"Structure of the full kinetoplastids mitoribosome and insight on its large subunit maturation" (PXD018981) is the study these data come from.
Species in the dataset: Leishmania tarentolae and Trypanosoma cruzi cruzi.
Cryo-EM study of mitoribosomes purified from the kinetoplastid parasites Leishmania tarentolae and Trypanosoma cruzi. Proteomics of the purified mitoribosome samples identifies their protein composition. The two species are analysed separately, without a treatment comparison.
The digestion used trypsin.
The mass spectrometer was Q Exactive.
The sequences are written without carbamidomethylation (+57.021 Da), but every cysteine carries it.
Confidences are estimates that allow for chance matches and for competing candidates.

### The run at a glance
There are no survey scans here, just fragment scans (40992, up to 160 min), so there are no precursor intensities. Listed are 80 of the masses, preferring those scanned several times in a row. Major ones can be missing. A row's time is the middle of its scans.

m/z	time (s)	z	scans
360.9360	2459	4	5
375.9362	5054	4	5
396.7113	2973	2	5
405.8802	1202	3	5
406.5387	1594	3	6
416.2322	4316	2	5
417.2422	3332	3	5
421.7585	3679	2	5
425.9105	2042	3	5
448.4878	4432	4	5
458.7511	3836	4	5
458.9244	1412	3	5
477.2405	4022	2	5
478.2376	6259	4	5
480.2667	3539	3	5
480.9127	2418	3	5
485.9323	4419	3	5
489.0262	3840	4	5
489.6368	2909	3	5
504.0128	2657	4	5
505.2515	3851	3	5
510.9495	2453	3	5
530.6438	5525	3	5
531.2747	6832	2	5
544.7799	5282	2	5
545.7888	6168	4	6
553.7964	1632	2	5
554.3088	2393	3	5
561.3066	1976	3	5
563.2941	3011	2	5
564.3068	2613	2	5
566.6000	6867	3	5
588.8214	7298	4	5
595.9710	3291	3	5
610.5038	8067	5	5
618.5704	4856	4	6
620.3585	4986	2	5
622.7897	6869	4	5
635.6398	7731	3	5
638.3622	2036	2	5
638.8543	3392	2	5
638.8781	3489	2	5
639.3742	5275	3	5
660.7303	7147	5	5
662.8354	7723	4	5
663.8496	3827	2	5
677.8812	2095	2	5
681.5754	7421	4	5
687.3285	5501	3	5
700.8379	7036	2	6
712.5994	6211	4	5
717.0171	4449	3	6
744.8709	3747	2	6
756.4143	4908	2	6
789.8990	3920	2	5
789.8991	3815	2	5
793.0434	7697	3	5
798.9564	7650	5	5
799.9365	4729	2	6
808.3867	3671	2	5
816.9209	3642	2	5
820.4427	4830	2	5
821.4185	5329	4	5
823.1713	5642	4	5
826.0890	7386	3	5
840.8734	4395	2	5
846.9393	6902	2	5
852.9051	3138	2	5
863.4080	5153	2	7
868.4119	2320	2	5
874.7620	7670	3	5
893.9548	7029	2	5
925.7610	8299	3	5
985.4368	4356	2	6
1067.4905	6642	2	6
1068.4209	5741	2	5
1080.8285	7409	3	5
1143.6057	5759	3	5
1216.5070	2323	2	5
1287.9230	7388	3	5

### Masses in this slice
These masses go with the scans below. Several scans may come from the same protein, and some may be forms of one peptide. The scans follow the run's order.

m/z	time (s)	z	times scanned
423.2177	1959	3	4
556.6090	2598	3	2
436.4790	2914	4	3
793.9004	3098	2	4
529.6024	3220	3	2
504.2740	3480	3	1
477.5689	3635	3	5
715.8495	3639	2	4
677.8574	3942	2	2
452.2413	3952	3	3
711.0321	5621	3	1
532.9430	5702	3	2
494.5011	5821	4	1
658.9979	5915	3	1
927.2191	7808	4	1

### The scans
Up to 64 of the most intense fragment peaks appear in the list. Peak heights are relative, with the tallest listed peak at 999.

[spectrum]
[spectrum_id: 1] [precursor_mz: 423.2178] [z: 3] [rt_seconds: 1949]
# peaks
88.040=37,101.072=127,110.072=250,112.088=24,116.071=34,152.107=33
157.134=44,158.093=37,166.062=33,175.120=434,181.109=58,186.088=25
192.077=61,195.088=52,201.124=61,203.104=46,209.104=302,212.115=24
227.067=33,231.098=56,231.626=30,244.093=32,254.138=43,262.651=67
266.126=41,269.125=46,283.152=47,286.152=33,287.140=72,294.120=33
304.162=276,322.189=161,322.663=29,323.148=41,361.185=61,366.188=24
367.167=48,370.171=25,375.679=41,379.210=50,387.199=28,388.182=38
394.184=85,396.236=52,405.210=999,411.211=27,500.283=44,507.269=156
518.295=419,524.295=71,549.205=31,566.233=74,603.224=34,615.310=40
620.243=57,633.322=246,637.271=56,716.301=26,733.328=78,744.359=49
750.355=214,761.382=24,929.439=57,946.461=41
Leading candidate: IAHGQQDLTER (0.99)
From: Uncharacterized protein (LtaPh_2719700, A0A640KKQ5)
Peak annotations:
m/z 405.210: y3+
m/z 175.120: y1+
m/z 518.295: y4+
m/z 209.104: internal AH
m/z 304.162: y2+
m/z 110.072: imm(H)
m/z 633.322: y5+
m/z 750.355: b7+
m/z 322.189: b3+
m/z 507.269: b5+
m/z 101.072: imm(Q)
m/z 394.184: internal AHGQ
m/z 733.328: b7-NH3+
m/z 181.109: internal AH-CO
m/z 929.439: y8-NH3+
m/z 231.098: internal TE
m/z 195.088: internal HG
m/z 379.210: b4+
m/z 744.359: y6-NH3+
m/z 367.167: b7-NH3++
m/z 203.104: internal TE-CO
m/z 157.134: a2+
m/z 500.283: y4-H2O+
m/z 254.138: b5++
m/z 323.148: internal HGQ
m/z 266.126: internal AHG
m/z 946.461: y8+
m/z 375.679: b7++
m/z 615.310: y5-H2O+
m/z 388.182: y3-NH3+
m/z 158.093: y1-NH3+
m/z 88.040: imm(D)
m/z 286.152: y2-H2O+
m/z 244.093: internal QD
m/z 387.199: y3-H2O+
m/z 186.088: internal GQ
m/z 761.382: y6+
m/z 112.088: imm(R-NH3)

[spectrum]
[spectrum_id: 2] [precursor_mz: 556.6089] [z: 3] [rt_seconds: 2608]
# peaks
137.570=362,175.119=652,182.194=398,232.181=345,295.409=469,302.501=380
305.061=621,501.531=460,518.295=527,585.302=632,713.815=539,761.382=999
Compared with scan 1, this peptide measures about 400.17 Da heavier. The peaks in common include scan 1's y1+, y4+ and y6+.
Leading candidate: EDRIAHGQQDLTER (0.90)
From: Uncharacterized protein (LtaPh_2719700, A0A640KKQ5)
Peak annotations:
m/z 761.382: y6+
m/z 175.119: y1+
m/z 585.302: b5+
m/z 518.295: y4+

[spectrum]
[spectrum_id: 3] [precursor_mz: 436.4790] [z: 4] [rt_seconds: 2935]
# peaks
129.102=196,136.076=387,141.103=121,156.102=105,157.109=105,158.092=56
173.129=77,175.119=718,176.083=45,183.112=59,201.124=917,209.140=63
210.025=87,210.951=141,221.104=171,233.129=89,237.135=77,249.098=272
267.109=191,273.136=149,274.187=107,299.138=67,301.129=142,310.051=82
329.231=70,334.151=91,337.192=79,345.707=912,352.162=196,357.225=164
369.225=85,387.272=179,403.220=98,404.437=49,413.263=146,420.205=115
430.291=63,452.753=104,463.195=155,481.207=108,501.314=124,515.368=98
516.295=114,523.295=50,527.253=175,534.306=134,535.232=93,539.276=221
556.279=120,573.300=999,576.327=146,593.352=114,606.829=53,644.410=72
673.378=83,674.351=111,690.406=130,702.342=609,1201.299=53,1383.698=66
Leading candidate: RTVTDEHVDPYVRR (0.99)
From: Uncharacterized protein (LtaPh_2719700, A0A640KKQ5)
Peak annotations:
m/z 573.300: b5+
m/z 201.124: internal TV
m/z 345.707: y5++
m/z 175.119: y1+
m/z 702.342: b6+
m/z 136.076: imm(Y)
m/z 249.098: internal EH-H2O
m/z 352.162: internal HVD
m/z 267.109: internal EH
m/z 527.253: b9++
m/z 357.225: b3+
m/z 413.263: y3-NH3+
m/z 576.327: y4-NH3+
m/z 690.406: y5+
m/z 556.279: b5-NH3+
m/z 420.205: b7++
m/z 593.352: y4+
m/z 516.295: internal PYVR
m/z 674.351: a6+
m/z 481.207: internal DEHV
m/z 157.109: y1-H2O+
m/z 452.753: y7++
m/z 403.220: y6++
m/z 673.378: y5-NH3+
m/z 337.192: y5-NH3++
m/z 237.135: internal HV
m/z 173.129: internal TV-CO
m/z 329.231: a3+
m/z 430.291: y3+
m/z 209.140: internal HV-CO
m/z 183.112: internal TV-H2O
m/z 158.092: y1-NH3+

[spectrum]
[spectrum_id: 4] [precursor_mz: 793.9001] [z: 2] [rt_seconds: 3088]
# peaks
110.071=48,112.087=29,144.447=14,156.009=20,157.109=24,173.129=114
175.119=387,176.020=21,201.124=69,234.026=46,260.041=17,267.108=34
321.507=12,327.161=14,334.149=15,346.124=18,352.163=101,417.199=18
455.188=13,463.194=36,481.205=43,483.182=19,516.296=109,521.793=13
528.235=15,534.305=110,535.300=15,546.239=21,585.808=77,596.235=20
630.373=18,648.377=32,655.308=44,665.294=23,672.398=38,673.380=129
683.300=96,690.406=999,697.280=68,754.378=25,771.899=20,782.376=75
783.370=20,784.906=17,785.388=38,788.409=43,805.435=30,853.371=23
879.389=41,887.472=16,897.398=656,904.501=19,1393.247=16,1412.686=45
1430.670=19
Relative to scan 3, this peptide measures about 156.10 Da lighter. Shared peaks include that scan's y1+ and y5+. Moved by the same mass: scan 3's b3+ to 201.124 (b2+ here), b5+ to 417.199 (b4+ here), b6+ to 546.239 (b5+ here).
Leading candidate: TVTDEHVDPYVRR (0.99)
From: Uncharacterized protein (LtaPh_2719700, A0A640KKQ5)
Peak annotations:
m/z 690.406: y5+
m/z 897.398: b8+
m/z 175.119: y1+
m/z 673.380: y5-NH3+
m/z 173.129: a2+
m/z 516.296: internal PYVR
m/z 352.163: internal HVD
m/z 683.300: b6+
m/z 585.808: y9++
m/z 782.376: b7+
m/z 201.124: b2+
m/z 110.071: imm(H)
m/z 1412.686: b12+
m/z 655.308: a6+
m/z 481.205: internal DEHV
m/z 788.409: y6-NH3+
m/z 879.389: b8-H2O+
m/z 785.388: parent-NH3++
m/z 267.108: internal EH
m/z 805.435: y6+
m/z 112.087: imm(R-NH3)
m/z 754.378: a7+
m/z 157.109: y1-H2O+
m/z 665.294: b6-H2O+
m/z 546.239: b5+
m/z 483.182: internal TDEH
m/z 904.501: y7+
m/z 346.124: internal TDE
m/z 417.199: b4+
m/z 887.472: y7-NH3+
m/z 528.235: b5-H2O+

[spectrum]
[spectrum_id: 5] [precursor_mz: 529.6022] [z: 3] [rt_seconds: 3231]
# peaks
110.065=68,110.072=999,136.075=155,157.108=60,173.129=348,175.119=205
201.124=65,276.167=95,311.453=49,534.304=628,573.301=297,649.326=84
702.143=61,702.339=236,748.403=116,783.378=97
Against scan 3, this peptide measures about 156.10 Da lighter. The peaks in common include scan 3's b5+, b6+ and y1+. Moved by the same mass: that scan's y5+ to 534.304 (y4+ here).
Leading candidate: RTVTDEHVDPYVR (0.99)
From: Uncharacterized protein (LtaPh_2719700, A0A640KKQ5)
Peak annotations:
m/z 110.072: imm(H)
m/z 534.304: y4+
m/z 173.129: internal TV-CO
m/z 573.301: b5+
m/z 702.339: b6+
m/z 175.119: y1+
m/z 136.075: imm(Y)
m/z 748.403: y6+
m/z 649.326: y5+
m/z 201.124: internal TV
m/z 157.108: y1-H2O+

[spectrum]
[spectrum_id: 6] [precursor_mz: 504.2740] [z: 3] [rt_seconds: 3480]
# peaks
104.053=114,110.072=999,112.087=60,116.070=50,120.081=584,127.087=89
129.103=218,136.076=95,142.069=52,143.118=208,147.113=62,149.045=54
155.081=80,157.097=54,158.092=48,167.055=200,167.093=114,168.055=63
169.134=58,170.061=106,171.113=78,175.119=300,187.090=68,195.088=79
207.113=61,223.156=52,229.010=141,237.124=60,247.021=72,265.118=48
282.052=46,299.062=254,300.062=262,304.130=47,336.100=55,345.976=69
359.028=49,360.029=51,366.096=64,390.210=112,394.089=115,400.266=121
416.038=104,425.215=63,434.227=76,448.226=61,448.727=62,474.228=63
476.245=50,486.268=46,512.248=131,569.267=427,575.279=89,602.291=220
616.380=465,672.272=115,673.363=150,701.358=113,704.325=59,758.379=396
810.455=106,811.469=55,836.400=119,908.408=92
Leading candidate: RSTEAGVGHLLTNR (0.99)
From: Uncharacterized protein (LtaPh_2719700, A0A640KKQ5)
Peak annotations:
m/z 110.072: imm(H)
m/z 616.380: y5+
m/z 758.379: b8+
m/z 175.119: y1+
m/z 602.291: b6+
m/z 673.363: a7+
m/z 701.358: b7+
m/z 390.210: y3+
m/z 810.455: y7+
m/z 474.228: b4+
m/z 448.727: b9++ iso1
m/z 448.226: b9++
m/z 112.087: imm(R-NH3)
m/z 158.092: y1-NH3+
m/z 486.268: y4-NH3+

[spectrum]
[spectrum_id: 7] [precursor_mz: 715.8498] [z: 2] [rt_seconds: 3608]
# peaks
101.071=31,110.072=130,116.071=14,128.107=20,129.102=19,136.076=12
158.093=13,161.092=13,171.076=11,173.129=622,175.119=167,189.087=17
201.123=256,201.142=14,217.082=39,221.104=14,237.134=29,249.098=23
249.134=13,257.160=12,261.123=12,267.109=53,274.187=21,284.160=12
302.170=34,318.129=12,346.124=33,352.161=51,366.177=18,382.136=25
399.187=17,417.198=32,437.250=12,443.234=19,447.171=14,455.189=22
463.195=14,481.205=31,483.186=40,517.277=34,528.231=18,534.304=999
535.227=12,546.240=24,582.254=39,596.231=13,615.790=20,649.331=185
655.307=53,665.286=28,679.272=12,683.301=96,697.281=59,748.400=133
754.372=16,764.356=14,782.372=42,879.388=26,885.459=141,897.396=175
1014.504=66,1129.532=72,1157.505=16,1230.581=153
Relative to scan 5, the neutral mass is about 156.10 Da lighter. The peaks in common include that scan's y1+, y4+, y5+ and y6+. Shifted by that mass: that scan's b5+ to 417.198 (b4+ here), b6+ to 546.240 (b5+ here).
Leading candidate: TVTDEHVDPYVR (0.99)
From: Uncharacterized protein (LtaPh_2719700, A0A640KKQ5)
Peak annotations:
m/z 534.304: y4+
m/z 173.129: a2+
m/z 201.123: b2+
m/z 649.331: y5+
m/z 897.396: b8+
m/z 175.119: y1+
m/z 1230.581: y10+
m/z 885.459: y7+
m/z 748.400: y6+
m/z 110.072: imm(H)
m/z 683.301: b6+
m/z 1129.532: y9+
m/z 1014.504: y8+
m/z 267.109: internal EH
m/z 655.307: a6+
m/z 352.161: internal HVD
m/z 782.372: b7+
m/z 483.186: internal TDEH
m/z 217.082: internal TD
m/z 517.277: y4-NH3+
m/z 302.170: b3+
m/z 346.124: internal TDE
m/z 417.198: b4+
m/z 481.205: internal DEHV
m/z 237.134: internal HV
m/z 665.286: b6-H2O+
m/z 879.388: b8-H2O+
m/z 382.136: internal DEH
m/z 546.240: b5+
m/z 249.098: internal EH-H2O
m/z 274.187: y2+
m/z 615.790: y10++
m/z 443.234: y7++
m/z 366.177: internal EHV
m/z 528.231: b5-H2O+
m/z 399.187: b4-H2O+
m/z 189.087: internal TD-CO
m/z 754.372: a7+
m/z 1157.505: b10+
m/z 764.356: b7-H2O+
m/z 158.093: y1-NH3+
m/z 284.160: b3-H2O+
m/z 437.250: y3+
m/z 261.123: internal PY
m/z 257.160: y2-NH3+
m/z 136.076: imm(Y)

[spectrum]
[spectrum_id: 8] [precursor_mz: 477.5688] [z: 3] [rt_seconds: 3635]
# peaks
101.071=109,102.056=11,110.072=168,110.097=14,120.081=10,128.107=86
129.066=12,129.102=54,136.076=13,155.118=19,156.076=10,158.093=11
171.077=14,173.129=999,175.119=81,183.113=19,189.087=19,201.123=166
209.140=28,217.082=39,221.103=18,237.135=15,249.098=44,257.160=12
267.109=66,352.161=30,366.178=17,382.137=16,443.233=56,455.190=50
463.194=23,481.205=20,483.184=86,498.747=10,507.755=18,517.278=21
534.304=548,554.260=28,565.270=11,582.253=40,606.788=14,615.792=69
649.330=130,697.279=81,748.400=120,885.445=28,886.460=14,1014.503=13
Same neutral mass as scan 7, at another charge and at about the same time. The peaks in common include that scan's b2+, y1+, y4+, y5+, y6+, y7++, y8+ and y10++.
Leading candidate: TVTDEHVDPYVR (0.99)
From: Uncharacterized protein (LtaPh_2719700, A0A640KKQ5)
Peak annotations:
m/z 173.129: a2+
m/z 534.304: y4+
m/z 110.072: imm(H)
m/z 201.123: b2+
m/z 649.330: y5+
m/z 748.400: y6+
m/z 483.184: internal TDEH
m/z 175.119: y1+
m/z 615.792: y10++
m/z 267.109: internal EH
m/z 443.233: y7++
m/z 249.098: internal EH-H2O
m/z 217.082: internal TD
m/z 352.161: internal HVD
m/z 209.140: internal HV-CO
m/z 517.278: y4-NH3+
m/z 481.205: internal DEHV
m/z 189.087: internal TD-CO
m/z 183.113: b2-H2O+
m/z 507.755: y8++
m/z 366.178: internal EHV
m/z 382.137: internal DEH
m/z 237.135: internal HV
m/z 606.788: y10-H2O++
m/z 136.076: imm(Y)
m/z 1014.503: y8+
m/z 257.160: y2-NH3+
m/z 565.270: y9++
m/z 158.093: y1-NH3+
m/z 102.056: imm(E)
m/z 498.747: y8-H2O++

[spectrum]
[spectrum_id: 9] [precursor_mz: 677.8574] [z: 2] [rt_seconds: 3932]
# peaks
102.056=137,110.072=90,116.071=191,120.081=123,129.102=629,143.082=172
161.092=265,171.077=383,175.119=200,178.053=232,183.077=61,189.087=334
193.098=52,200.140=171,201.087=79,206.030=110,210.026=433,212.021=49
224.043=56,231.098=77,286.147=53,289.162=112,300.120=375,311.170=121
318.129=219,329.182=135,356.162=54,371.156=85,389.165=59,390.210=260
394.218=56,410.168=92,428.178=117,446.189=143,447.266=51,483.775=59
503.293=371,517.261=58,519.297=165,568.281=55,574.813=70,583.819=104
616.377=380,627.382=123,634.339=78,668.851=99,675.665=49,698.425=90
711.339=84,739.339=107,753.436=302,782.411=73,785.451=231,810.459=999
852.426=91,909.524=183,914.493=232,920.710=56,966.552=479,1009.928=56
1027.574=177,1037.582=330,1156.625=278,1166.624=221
Compared with scan 6, the neutral mass is about 156.10 Da lighter. Shared peaks include that scan's y1+, y3+, y5+ and y7+. Shifted by that mass: scan 6's b4+ to 318.129 (b3+ here), b6+ to 446.189 (b5+ here).
Leading candidate: STEAGVGHLLTNR (0.99)
From: Uncharacterized protein (LtaPh_2719700, A0A640KKQ5)
Peak annotations:
m/z 810.459: y7+
m/z 966.552: y9+
m/z 171.077: b2-H2O+
m/z 616.377: y5+
m/z 300.120: b3-H2O+
m/z 503.293: y4+
m/z 189.087: b2+
m/z 1037.582: y10+
m/z 753.436: y6+
m/z 161.092: a2+
m/z 390.210: y3+
m/z 1166.624: y11+
m/z 318.129: b3+
m/z 175.119: y1+
m/z 909.524: y8+
m/z 519.297: y10++
m/z 446.189: b5+
m/z 102.056: imm(E)
m/z 428.178: b5-H2O+
m/z 289.162: y2+
m/z 739.339: b8+
m/z 583.819: y11++
m/z 668.851: parent-H2O++
m/z 852.426: b9+
m/z 110.072: imm(H)
m/z 371.156: b4-H2O+
m/z 711.339: a8+
m/z 201.087: internal EA
m/z 634.339: y12++
m/z 231.098: internal TE
m/z 574.813: y11-H2O++
m/z 183.077: internal EA-H2O
m/z 389.165: b4+
m/z 483.775: y9++
Probably mixed in: AKELESAPLIER, charge 2, m/z 678.38; its peaks: b2+ 200.140, b3+ 329.182, y5+ 627.382, y7+ 785.451, y8+ 914.493, y9+ 1027.574, y10+ 1156.625

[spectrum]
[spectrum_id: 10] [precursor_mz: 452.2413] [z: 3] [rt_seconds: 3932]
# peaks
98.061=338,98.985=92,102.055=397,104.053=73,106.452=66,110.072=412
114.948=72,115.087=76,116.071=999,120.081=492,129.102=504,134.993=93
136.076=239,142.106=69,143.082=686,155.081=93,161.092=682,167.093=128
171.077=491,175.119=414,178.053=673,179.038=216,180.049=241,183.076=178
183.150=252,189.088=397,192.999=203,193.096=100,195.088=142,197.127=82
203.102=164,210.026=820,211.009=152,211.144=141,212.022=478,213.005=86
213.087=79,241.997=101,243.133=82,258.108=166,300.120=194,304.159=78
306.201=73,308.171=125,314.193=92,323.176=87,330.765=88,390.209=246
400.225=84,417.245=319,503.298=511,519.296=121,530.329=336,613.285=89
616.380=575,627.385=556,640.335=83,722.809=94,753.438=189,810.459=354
Same neutral mass as scan 9, at another charge and at about the same time. Recurring here: scan 9's b2+, y1+, y3+, y4+, y5+, y6+, y7+ and y10++.
Leading candidate: STEAGVGHLLTNR (0.99)
From: Uncharacterized protein (LtaPh_2719700, A0A640KKQ5)
Peak annotations:
m/z 161.092: a2+
m/z 616.380: y5+
m/z 503.298: y4+
m/z 171.077: b2-H2O+
m/z 175.119: y1+
m/z 110.072: imm(H)
m/z 189.088: b2+
m/z 102.055: imm(E)
m/z 810.459: y7+
m/z 390.209: y3+
m/z 300.120: b3-H2O+
m/z 753.438: y6+
m/z 258.108: internal EAG
m/z 308.171: internal GHL
m/z 519.296: y10++

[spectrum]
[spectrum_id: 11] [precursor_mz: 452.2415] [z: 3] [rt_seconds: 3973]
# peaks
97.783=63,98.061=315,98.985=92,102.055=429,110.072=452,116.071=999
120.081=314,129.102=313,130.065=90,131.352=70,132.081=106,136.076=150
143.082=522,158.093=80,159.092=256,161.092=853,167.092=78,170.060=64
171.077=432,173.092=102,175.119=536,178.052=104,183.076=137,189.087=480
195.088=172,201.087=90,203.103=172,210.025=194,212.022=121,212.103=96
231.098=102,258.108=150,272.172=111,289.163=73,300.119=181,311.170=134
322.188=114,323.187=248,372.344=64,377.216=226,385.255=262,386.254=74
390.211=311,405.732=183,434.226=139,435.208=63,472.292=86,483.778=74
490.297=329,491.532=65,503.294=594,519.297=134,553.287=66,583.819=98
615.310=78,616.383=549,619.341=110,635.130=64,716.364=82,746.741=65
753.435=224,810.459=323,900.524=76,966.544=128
The same precursor as scan 10. Recurring here: scan 10's b2+, y1+, y3+, y4+, y5+, y6+, y7+ and y10++.
Leading candidate: STEAGVGHLLTNR (0.99)
From: Uncharacterized protein (LtaPh_2719700, A0A640KKQ5)
Peak annotations:
m/z 161.092: a2+
m/z 503.294: y4+
m/z 616.383: y5+
m/z 175.119: y1+
m/z 189.087: b2+
m/z 110.072: imm(H)
m/z 171.077: b2-H2O+
m/z 102.055: imm(E)
m/z 810.459: y7+
m/z 390.211: y3+
m/z 753.435: y6+
m/z 405.732: y7++
m/z 300.119: b3-H2O+
m/z 195.088: internal GH
m/z 203.103: internal TE-CO
m/z 258.108: internal EAG
m/z 183.076: internal EA-H2O
m/z 519.297: y10++
m/z 966.544: y9+
m/z 231.098: internal TE
m/z 173.092: internal EA-CO
m/z 583.819: y11++
m/z 201.087: internal EA
m/z 158.093: y1-NH3+
m/z 167.092: internal GH-CO
m/z 483.778: y9++
m/z 289.163: y2+

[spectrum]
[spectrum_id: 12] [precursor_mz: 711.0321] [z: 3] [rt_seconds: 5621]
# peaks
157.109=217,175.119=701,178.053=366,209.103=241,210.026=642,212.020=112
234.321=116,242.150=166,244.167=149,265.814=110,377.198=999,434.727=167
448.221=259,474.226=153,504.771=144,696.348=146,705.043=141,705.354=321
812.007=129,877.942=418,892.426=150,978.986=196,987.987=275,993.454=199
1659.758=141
Against scan 6, the neutral mass is about 620.27 Da heavier. Shared peaks include that scan's b4+, b9++ and y1+.
Leading candidate: RSTEAGVGHLLTNRFDMAR (0.90)
From: Uncharacterized protein (LtaPh_2719700, A0A640KKQ5)
Peak annotations:
m/z 377.198: y3+
m/z 175.119: y1+
m/z 877.942: b16++
m/z 705.354: parent-NH3+++
m/z 987.987: y18++
m/z 448.221: b9++
m/z 157.109: y1-H2O+
m/z 993.454: y8-NH3+
m/z 978.986: b18++
m/z 474.226: b4+
m/z 892.426: y7-NH3+
m/z 504.771: b10++
m/z 705.043: parent-H2O+++

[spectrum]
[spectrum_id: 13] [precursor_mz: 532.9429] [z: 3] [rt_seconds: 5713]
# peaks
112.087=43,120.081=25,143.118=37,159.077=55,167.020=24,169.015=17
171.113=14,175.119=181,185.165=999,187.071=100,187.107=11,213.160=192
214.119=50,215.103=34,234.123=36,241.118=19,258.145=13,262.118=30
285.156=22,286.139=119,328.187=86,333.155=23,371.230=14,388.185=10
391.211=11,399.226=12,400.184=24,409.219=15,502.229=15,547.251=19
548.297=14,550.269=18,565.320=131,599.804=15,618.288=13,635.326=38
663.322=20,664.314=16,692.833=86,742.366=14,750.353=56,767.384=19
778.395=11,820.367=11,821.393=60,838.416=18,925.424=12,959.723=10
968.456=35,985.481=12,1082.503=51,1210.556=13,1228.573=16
Leading candidate: LVDAVNFASDAYRR (0.99)
From: Uncharacterized protein (LtaPh_2719700, A0A640KKQ5)
Peak annotations:
m/z 185.165: a2+
m/z 213.160: b2+
m/z 175.119: y1+
m/z 565.320: y4+
m/z 286.139: internal VDA
m/z 187.071: internal DA
m/z 692.833: y12++
m/z 328.187: b3+
m/z 821.393: y7-NH3+
m/z 750.353: y6-NH3+
m/z 159.077: internal AS
m/z 1082.503: y9-NH3+
m/z 214.119: internal VN
m/z 112.087: imm(R-NH3)
m/z 635.326: y11++
m/z 143.118: internal AV-CO
m/z 234.123: internal NF-CO
m/z 968.456: y8-NH3+
m/z 215.103: internal VD
m/z 262.118: internal NF
m/z 120.081: imm(F)
m/z 400.184: internal DAVN
m/z 333.155: internal NFA
m/z 285.156: internal AVN
m/z 663.322: y5-NH3+
m/z 767.384: y6+
m/z 550.269: y9++
m/z 838.416: y7+
m/z 599.804: y10++
m/z 742.366: y13++
m/z 371.230: a4+
m/z 548.297: y4-NH3+
m/z 171.113: internal AV
m/z 985.481: y8+
m/z 399.226: b4+
m/z 187.107: internal VD-CO
m/z 391.211: internal AYR

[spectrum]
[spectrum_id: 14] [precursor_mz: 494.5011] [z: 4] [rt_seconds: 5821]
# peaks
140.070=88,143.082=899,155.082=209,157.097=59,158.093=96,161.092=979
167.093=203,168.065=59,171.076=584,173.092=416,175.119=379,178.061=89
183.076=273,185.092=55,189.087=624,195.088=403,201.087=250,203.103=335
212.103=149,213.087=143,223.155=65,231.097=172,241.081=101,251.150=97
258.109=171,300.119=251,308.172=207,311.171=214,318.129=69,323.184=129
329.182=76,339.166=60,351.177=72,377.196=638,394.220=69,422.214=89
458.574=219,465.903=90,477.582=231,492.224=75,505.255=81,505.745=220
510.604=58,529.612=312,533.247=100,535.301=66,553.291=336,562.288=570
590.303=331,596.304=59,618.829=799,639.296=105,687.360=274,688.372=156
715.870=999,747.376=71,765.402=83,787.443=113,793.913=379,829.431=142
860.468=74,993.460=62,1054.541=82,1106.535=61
Compared with scan 12, this peptide measures about 156.10 Da lighter. Shared peaks include that scan's y1+ and y3+. Moved by the same mass: that scan's b4+ to 318.129 (b3+ here).
Leading candidate: STEAGVGHLLTNRFDMAR (0.99)
From: Uncharacterized protein (LtaPh_2719700, A0A640KKQ5)
Peak annotations:
m/z 715.870: y12++
m/z 161.092: a2+
m/z 618.829: y10++
m/z 377.196: y3+
m/z 189.087: b2+
m/z 171.076: b2-H2O+
m/z 562.288: y9++
m/z 173.092: internal EA-CO
m/z 195.088: internal GH
m/z 175.119: y1+
m/z 793.913: y14++
m/z 553.291: y15+++
m/z 203.103: internal TE-CO
m/z 529.612: y14+++
m/z 687.360: y11++
m/z 183.076: internal EA-H2O
m/z 300.119: b3-H2O+
m/z 201.087: internal EA
m/z 477.582: y12+++
m/z 505.745: y8++
m/z 458.574: y11+++
m/z 311.171: internal LTN-H2O
m/z 308.172: internal GHL
m/z 167.093: internal GH-CO
m/z 231.097: internal TE
m/z 258.109: internal EAG
m/z 213.087: internal TE-H2O
m/z 829.431: y15++
m/z 639.296: y5+
m/z 533.247: internal NRFD
m/z 251.150: internal HL
m/z 158.093: y1-NH3+
m/z 765.402: y13++
m/z 329.182: internal LTN
m/z 492.224: y4+
m/z 351.177: internal GVGH
m/z 318.129: b3+
m/z 223.155: internal HL-CO
m/z 993.460: y8-NH3+
m/z 1106.535: y9-NH3+
m/z 157.097: internal GV
m/z 596.304: y16+++
m/z 510.604: y13+++

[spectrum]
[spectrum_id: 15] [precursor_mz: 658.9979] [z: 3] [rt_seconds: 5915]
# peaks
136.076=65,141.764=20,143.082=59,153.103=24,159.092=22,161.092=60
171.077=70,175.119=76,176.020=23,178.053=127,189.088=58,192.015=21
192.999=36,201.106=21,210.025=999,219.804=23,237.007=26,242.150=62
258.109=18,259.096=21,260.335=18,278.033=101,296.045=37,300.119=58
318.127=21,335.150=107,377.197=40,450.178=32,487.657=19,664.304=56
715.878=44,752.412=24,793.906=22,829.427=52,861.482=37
The same neutral mass as scan 14, at another charge, but 2 min later. The peaks in common include that scan's b2+, b3+, y1+, y3+, y12++, y14++ and y15++.
Leading candidate: STEAGVGHLLTNRFDMAR (0.90)
From: Uncharacterized protein (LtaPh_2719700, A0A640KKQ5)
Peak annotations:
m/z 175.119: y1+
m/z 171.077: b2-H2O+
m/z 161.092: a2+
m/z 300.119: b3-H2O+
m/z 189.088: b2+
m/z 829.427: y15++
m/z 715.878: y12++
m/z 377.197: y3+
m/z 793.906: y14++
m/z 318.127: b3+
m/z 258.109: internal EAG

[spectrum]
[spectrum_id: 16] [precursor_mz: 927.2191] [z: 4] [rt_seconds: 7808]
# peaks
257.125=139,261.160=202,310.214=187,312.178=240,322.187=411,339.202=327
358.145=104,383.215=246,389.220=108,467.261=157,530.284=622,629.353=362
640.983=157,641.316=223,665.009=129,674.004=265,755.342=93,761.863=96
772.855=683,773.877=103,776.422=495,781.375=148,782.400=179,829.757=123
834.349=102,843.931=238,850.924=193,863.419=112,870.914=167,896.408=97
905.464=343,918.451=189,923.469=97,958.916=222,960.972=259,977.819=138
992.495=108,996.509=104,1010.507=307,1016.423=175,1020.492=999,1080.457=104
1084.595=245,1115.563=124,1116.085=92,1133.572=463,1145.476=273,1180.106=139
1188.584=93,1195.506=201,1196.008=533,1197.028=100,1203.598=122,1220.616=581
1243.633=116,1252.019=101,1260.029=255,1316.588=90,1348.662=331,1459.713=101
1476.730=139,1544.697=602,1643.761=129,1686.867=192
Leading candidate: IAHGQQDLTERNTVHYGVPIQQSIDEFVFAHR (0.99)
From: Uncharacterized protein (LtaPh_2719700, A0A640KKQ5)
Peak annotations:
m/z 1020.492: y8+
m/z 530.284: y4+
m/z 1220.616: y10+
m/z 776.422: y6+
m/z 1133.572: y9+
m/z 322.187: b3+
m/z 629.353: y5+
m/z 905.464: y7+
m/z 1348.662: y11+
m/z 339.202: internal PIQ
m/z 1010.507: b18++
m/z 674.004: b18+++
m/z 960.972: b17++
m/z 383.215: y3+
m/z 312.178: y2+
m/z 843.931: y14++
m/z 641.316: b17+++ iso1
m/z 850.924: b15++
m/z 1686.867: y14+
m/z 782.400: b14++
m/z 467.261: internal PIQQ
m/z 640.983: b17+++
m/z 257.125: internal QQ
m/z 1476.730: y12+
m/z 1115.563: b20++
m/z 1243.633: b22++
m/z 773.877: b14-NH3++
m/z 1459.713: y12-NH3+
Probably mixed in: IPVPMEYKDAYWWR, charge 2, m/z 927.46; its peaks: b3+ 310.214, y5+ 781.375, y6+ 896.408, y11+ 1544.697, y12+ 1643.761

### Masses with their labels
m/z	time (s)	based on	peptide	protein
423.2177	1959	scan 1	IAHGQQDLTER	Uncharacterized protein (A0A640KKQ5)
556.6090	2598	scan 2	EDRIAHGQQDLTER	Uncharacterized protein (A0A640KKQ5)
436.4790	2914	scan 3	RTVTDEHVDPYVRR	Uncharacterized protein (A0A640KKQ5)
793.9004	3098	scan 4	TVTDEHVDPYVRR	Uncharacterized protein (A0A640KKQ5)
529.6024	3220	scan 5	RTVTDEHVDPYVR	Uncharacterized protein (A0A640KKQ5)
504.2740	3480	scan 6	RSTEAGVGHLLTNR	Uncharacterized protein (A0A640KKQ5)
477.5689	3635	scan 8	TVTDEHVDPYVR	Uncharacterized protein (A0A640KKQ5)
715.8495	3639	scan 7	TVTDEHVDPYVR	Uncharacterized protein (A0A640KKQ5)
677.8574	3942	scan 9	STEAGVGHLLTNR	Uncharacterized protein (A0A640KKQ5)
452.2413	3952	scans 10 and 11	STEAGVGHLLTNR	Uncharacterized protein (A0A640KKQ5)
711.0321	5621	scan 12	RSTEAGVGHLLTNRFDMAR	Uncharacterized protein (A0A640KKQ5)
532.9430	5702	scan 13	LVDAVNFASDAYRR	Uncharacterized protein (A0A640KKQ5)
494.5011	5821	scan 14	STEAGVGHLLTNRFDMAR	Uncharacterized protein (A0A640KKQ5)
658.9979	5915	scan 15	STEAGVGHLLTNRFDMAR	Uncharacterized protein (A0A640KKQ5)
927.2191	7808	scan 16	IAHGQQDLTERNTVHYGVPIQQSIDEFVFAHR	Uncharacterized protein (A0A640KKQ5)

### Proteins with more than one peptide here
- Scans 1, 2, 3, 4, 5, 6, 7, 8, 9, 10, 11, 12, 13, 14, 15 and 16: 12 peptides of Uncharacterized protein (LtaPh_2719700, A0A640KKQ5). These scans cover residues 453-497 and 499-533 of its 1249 residues.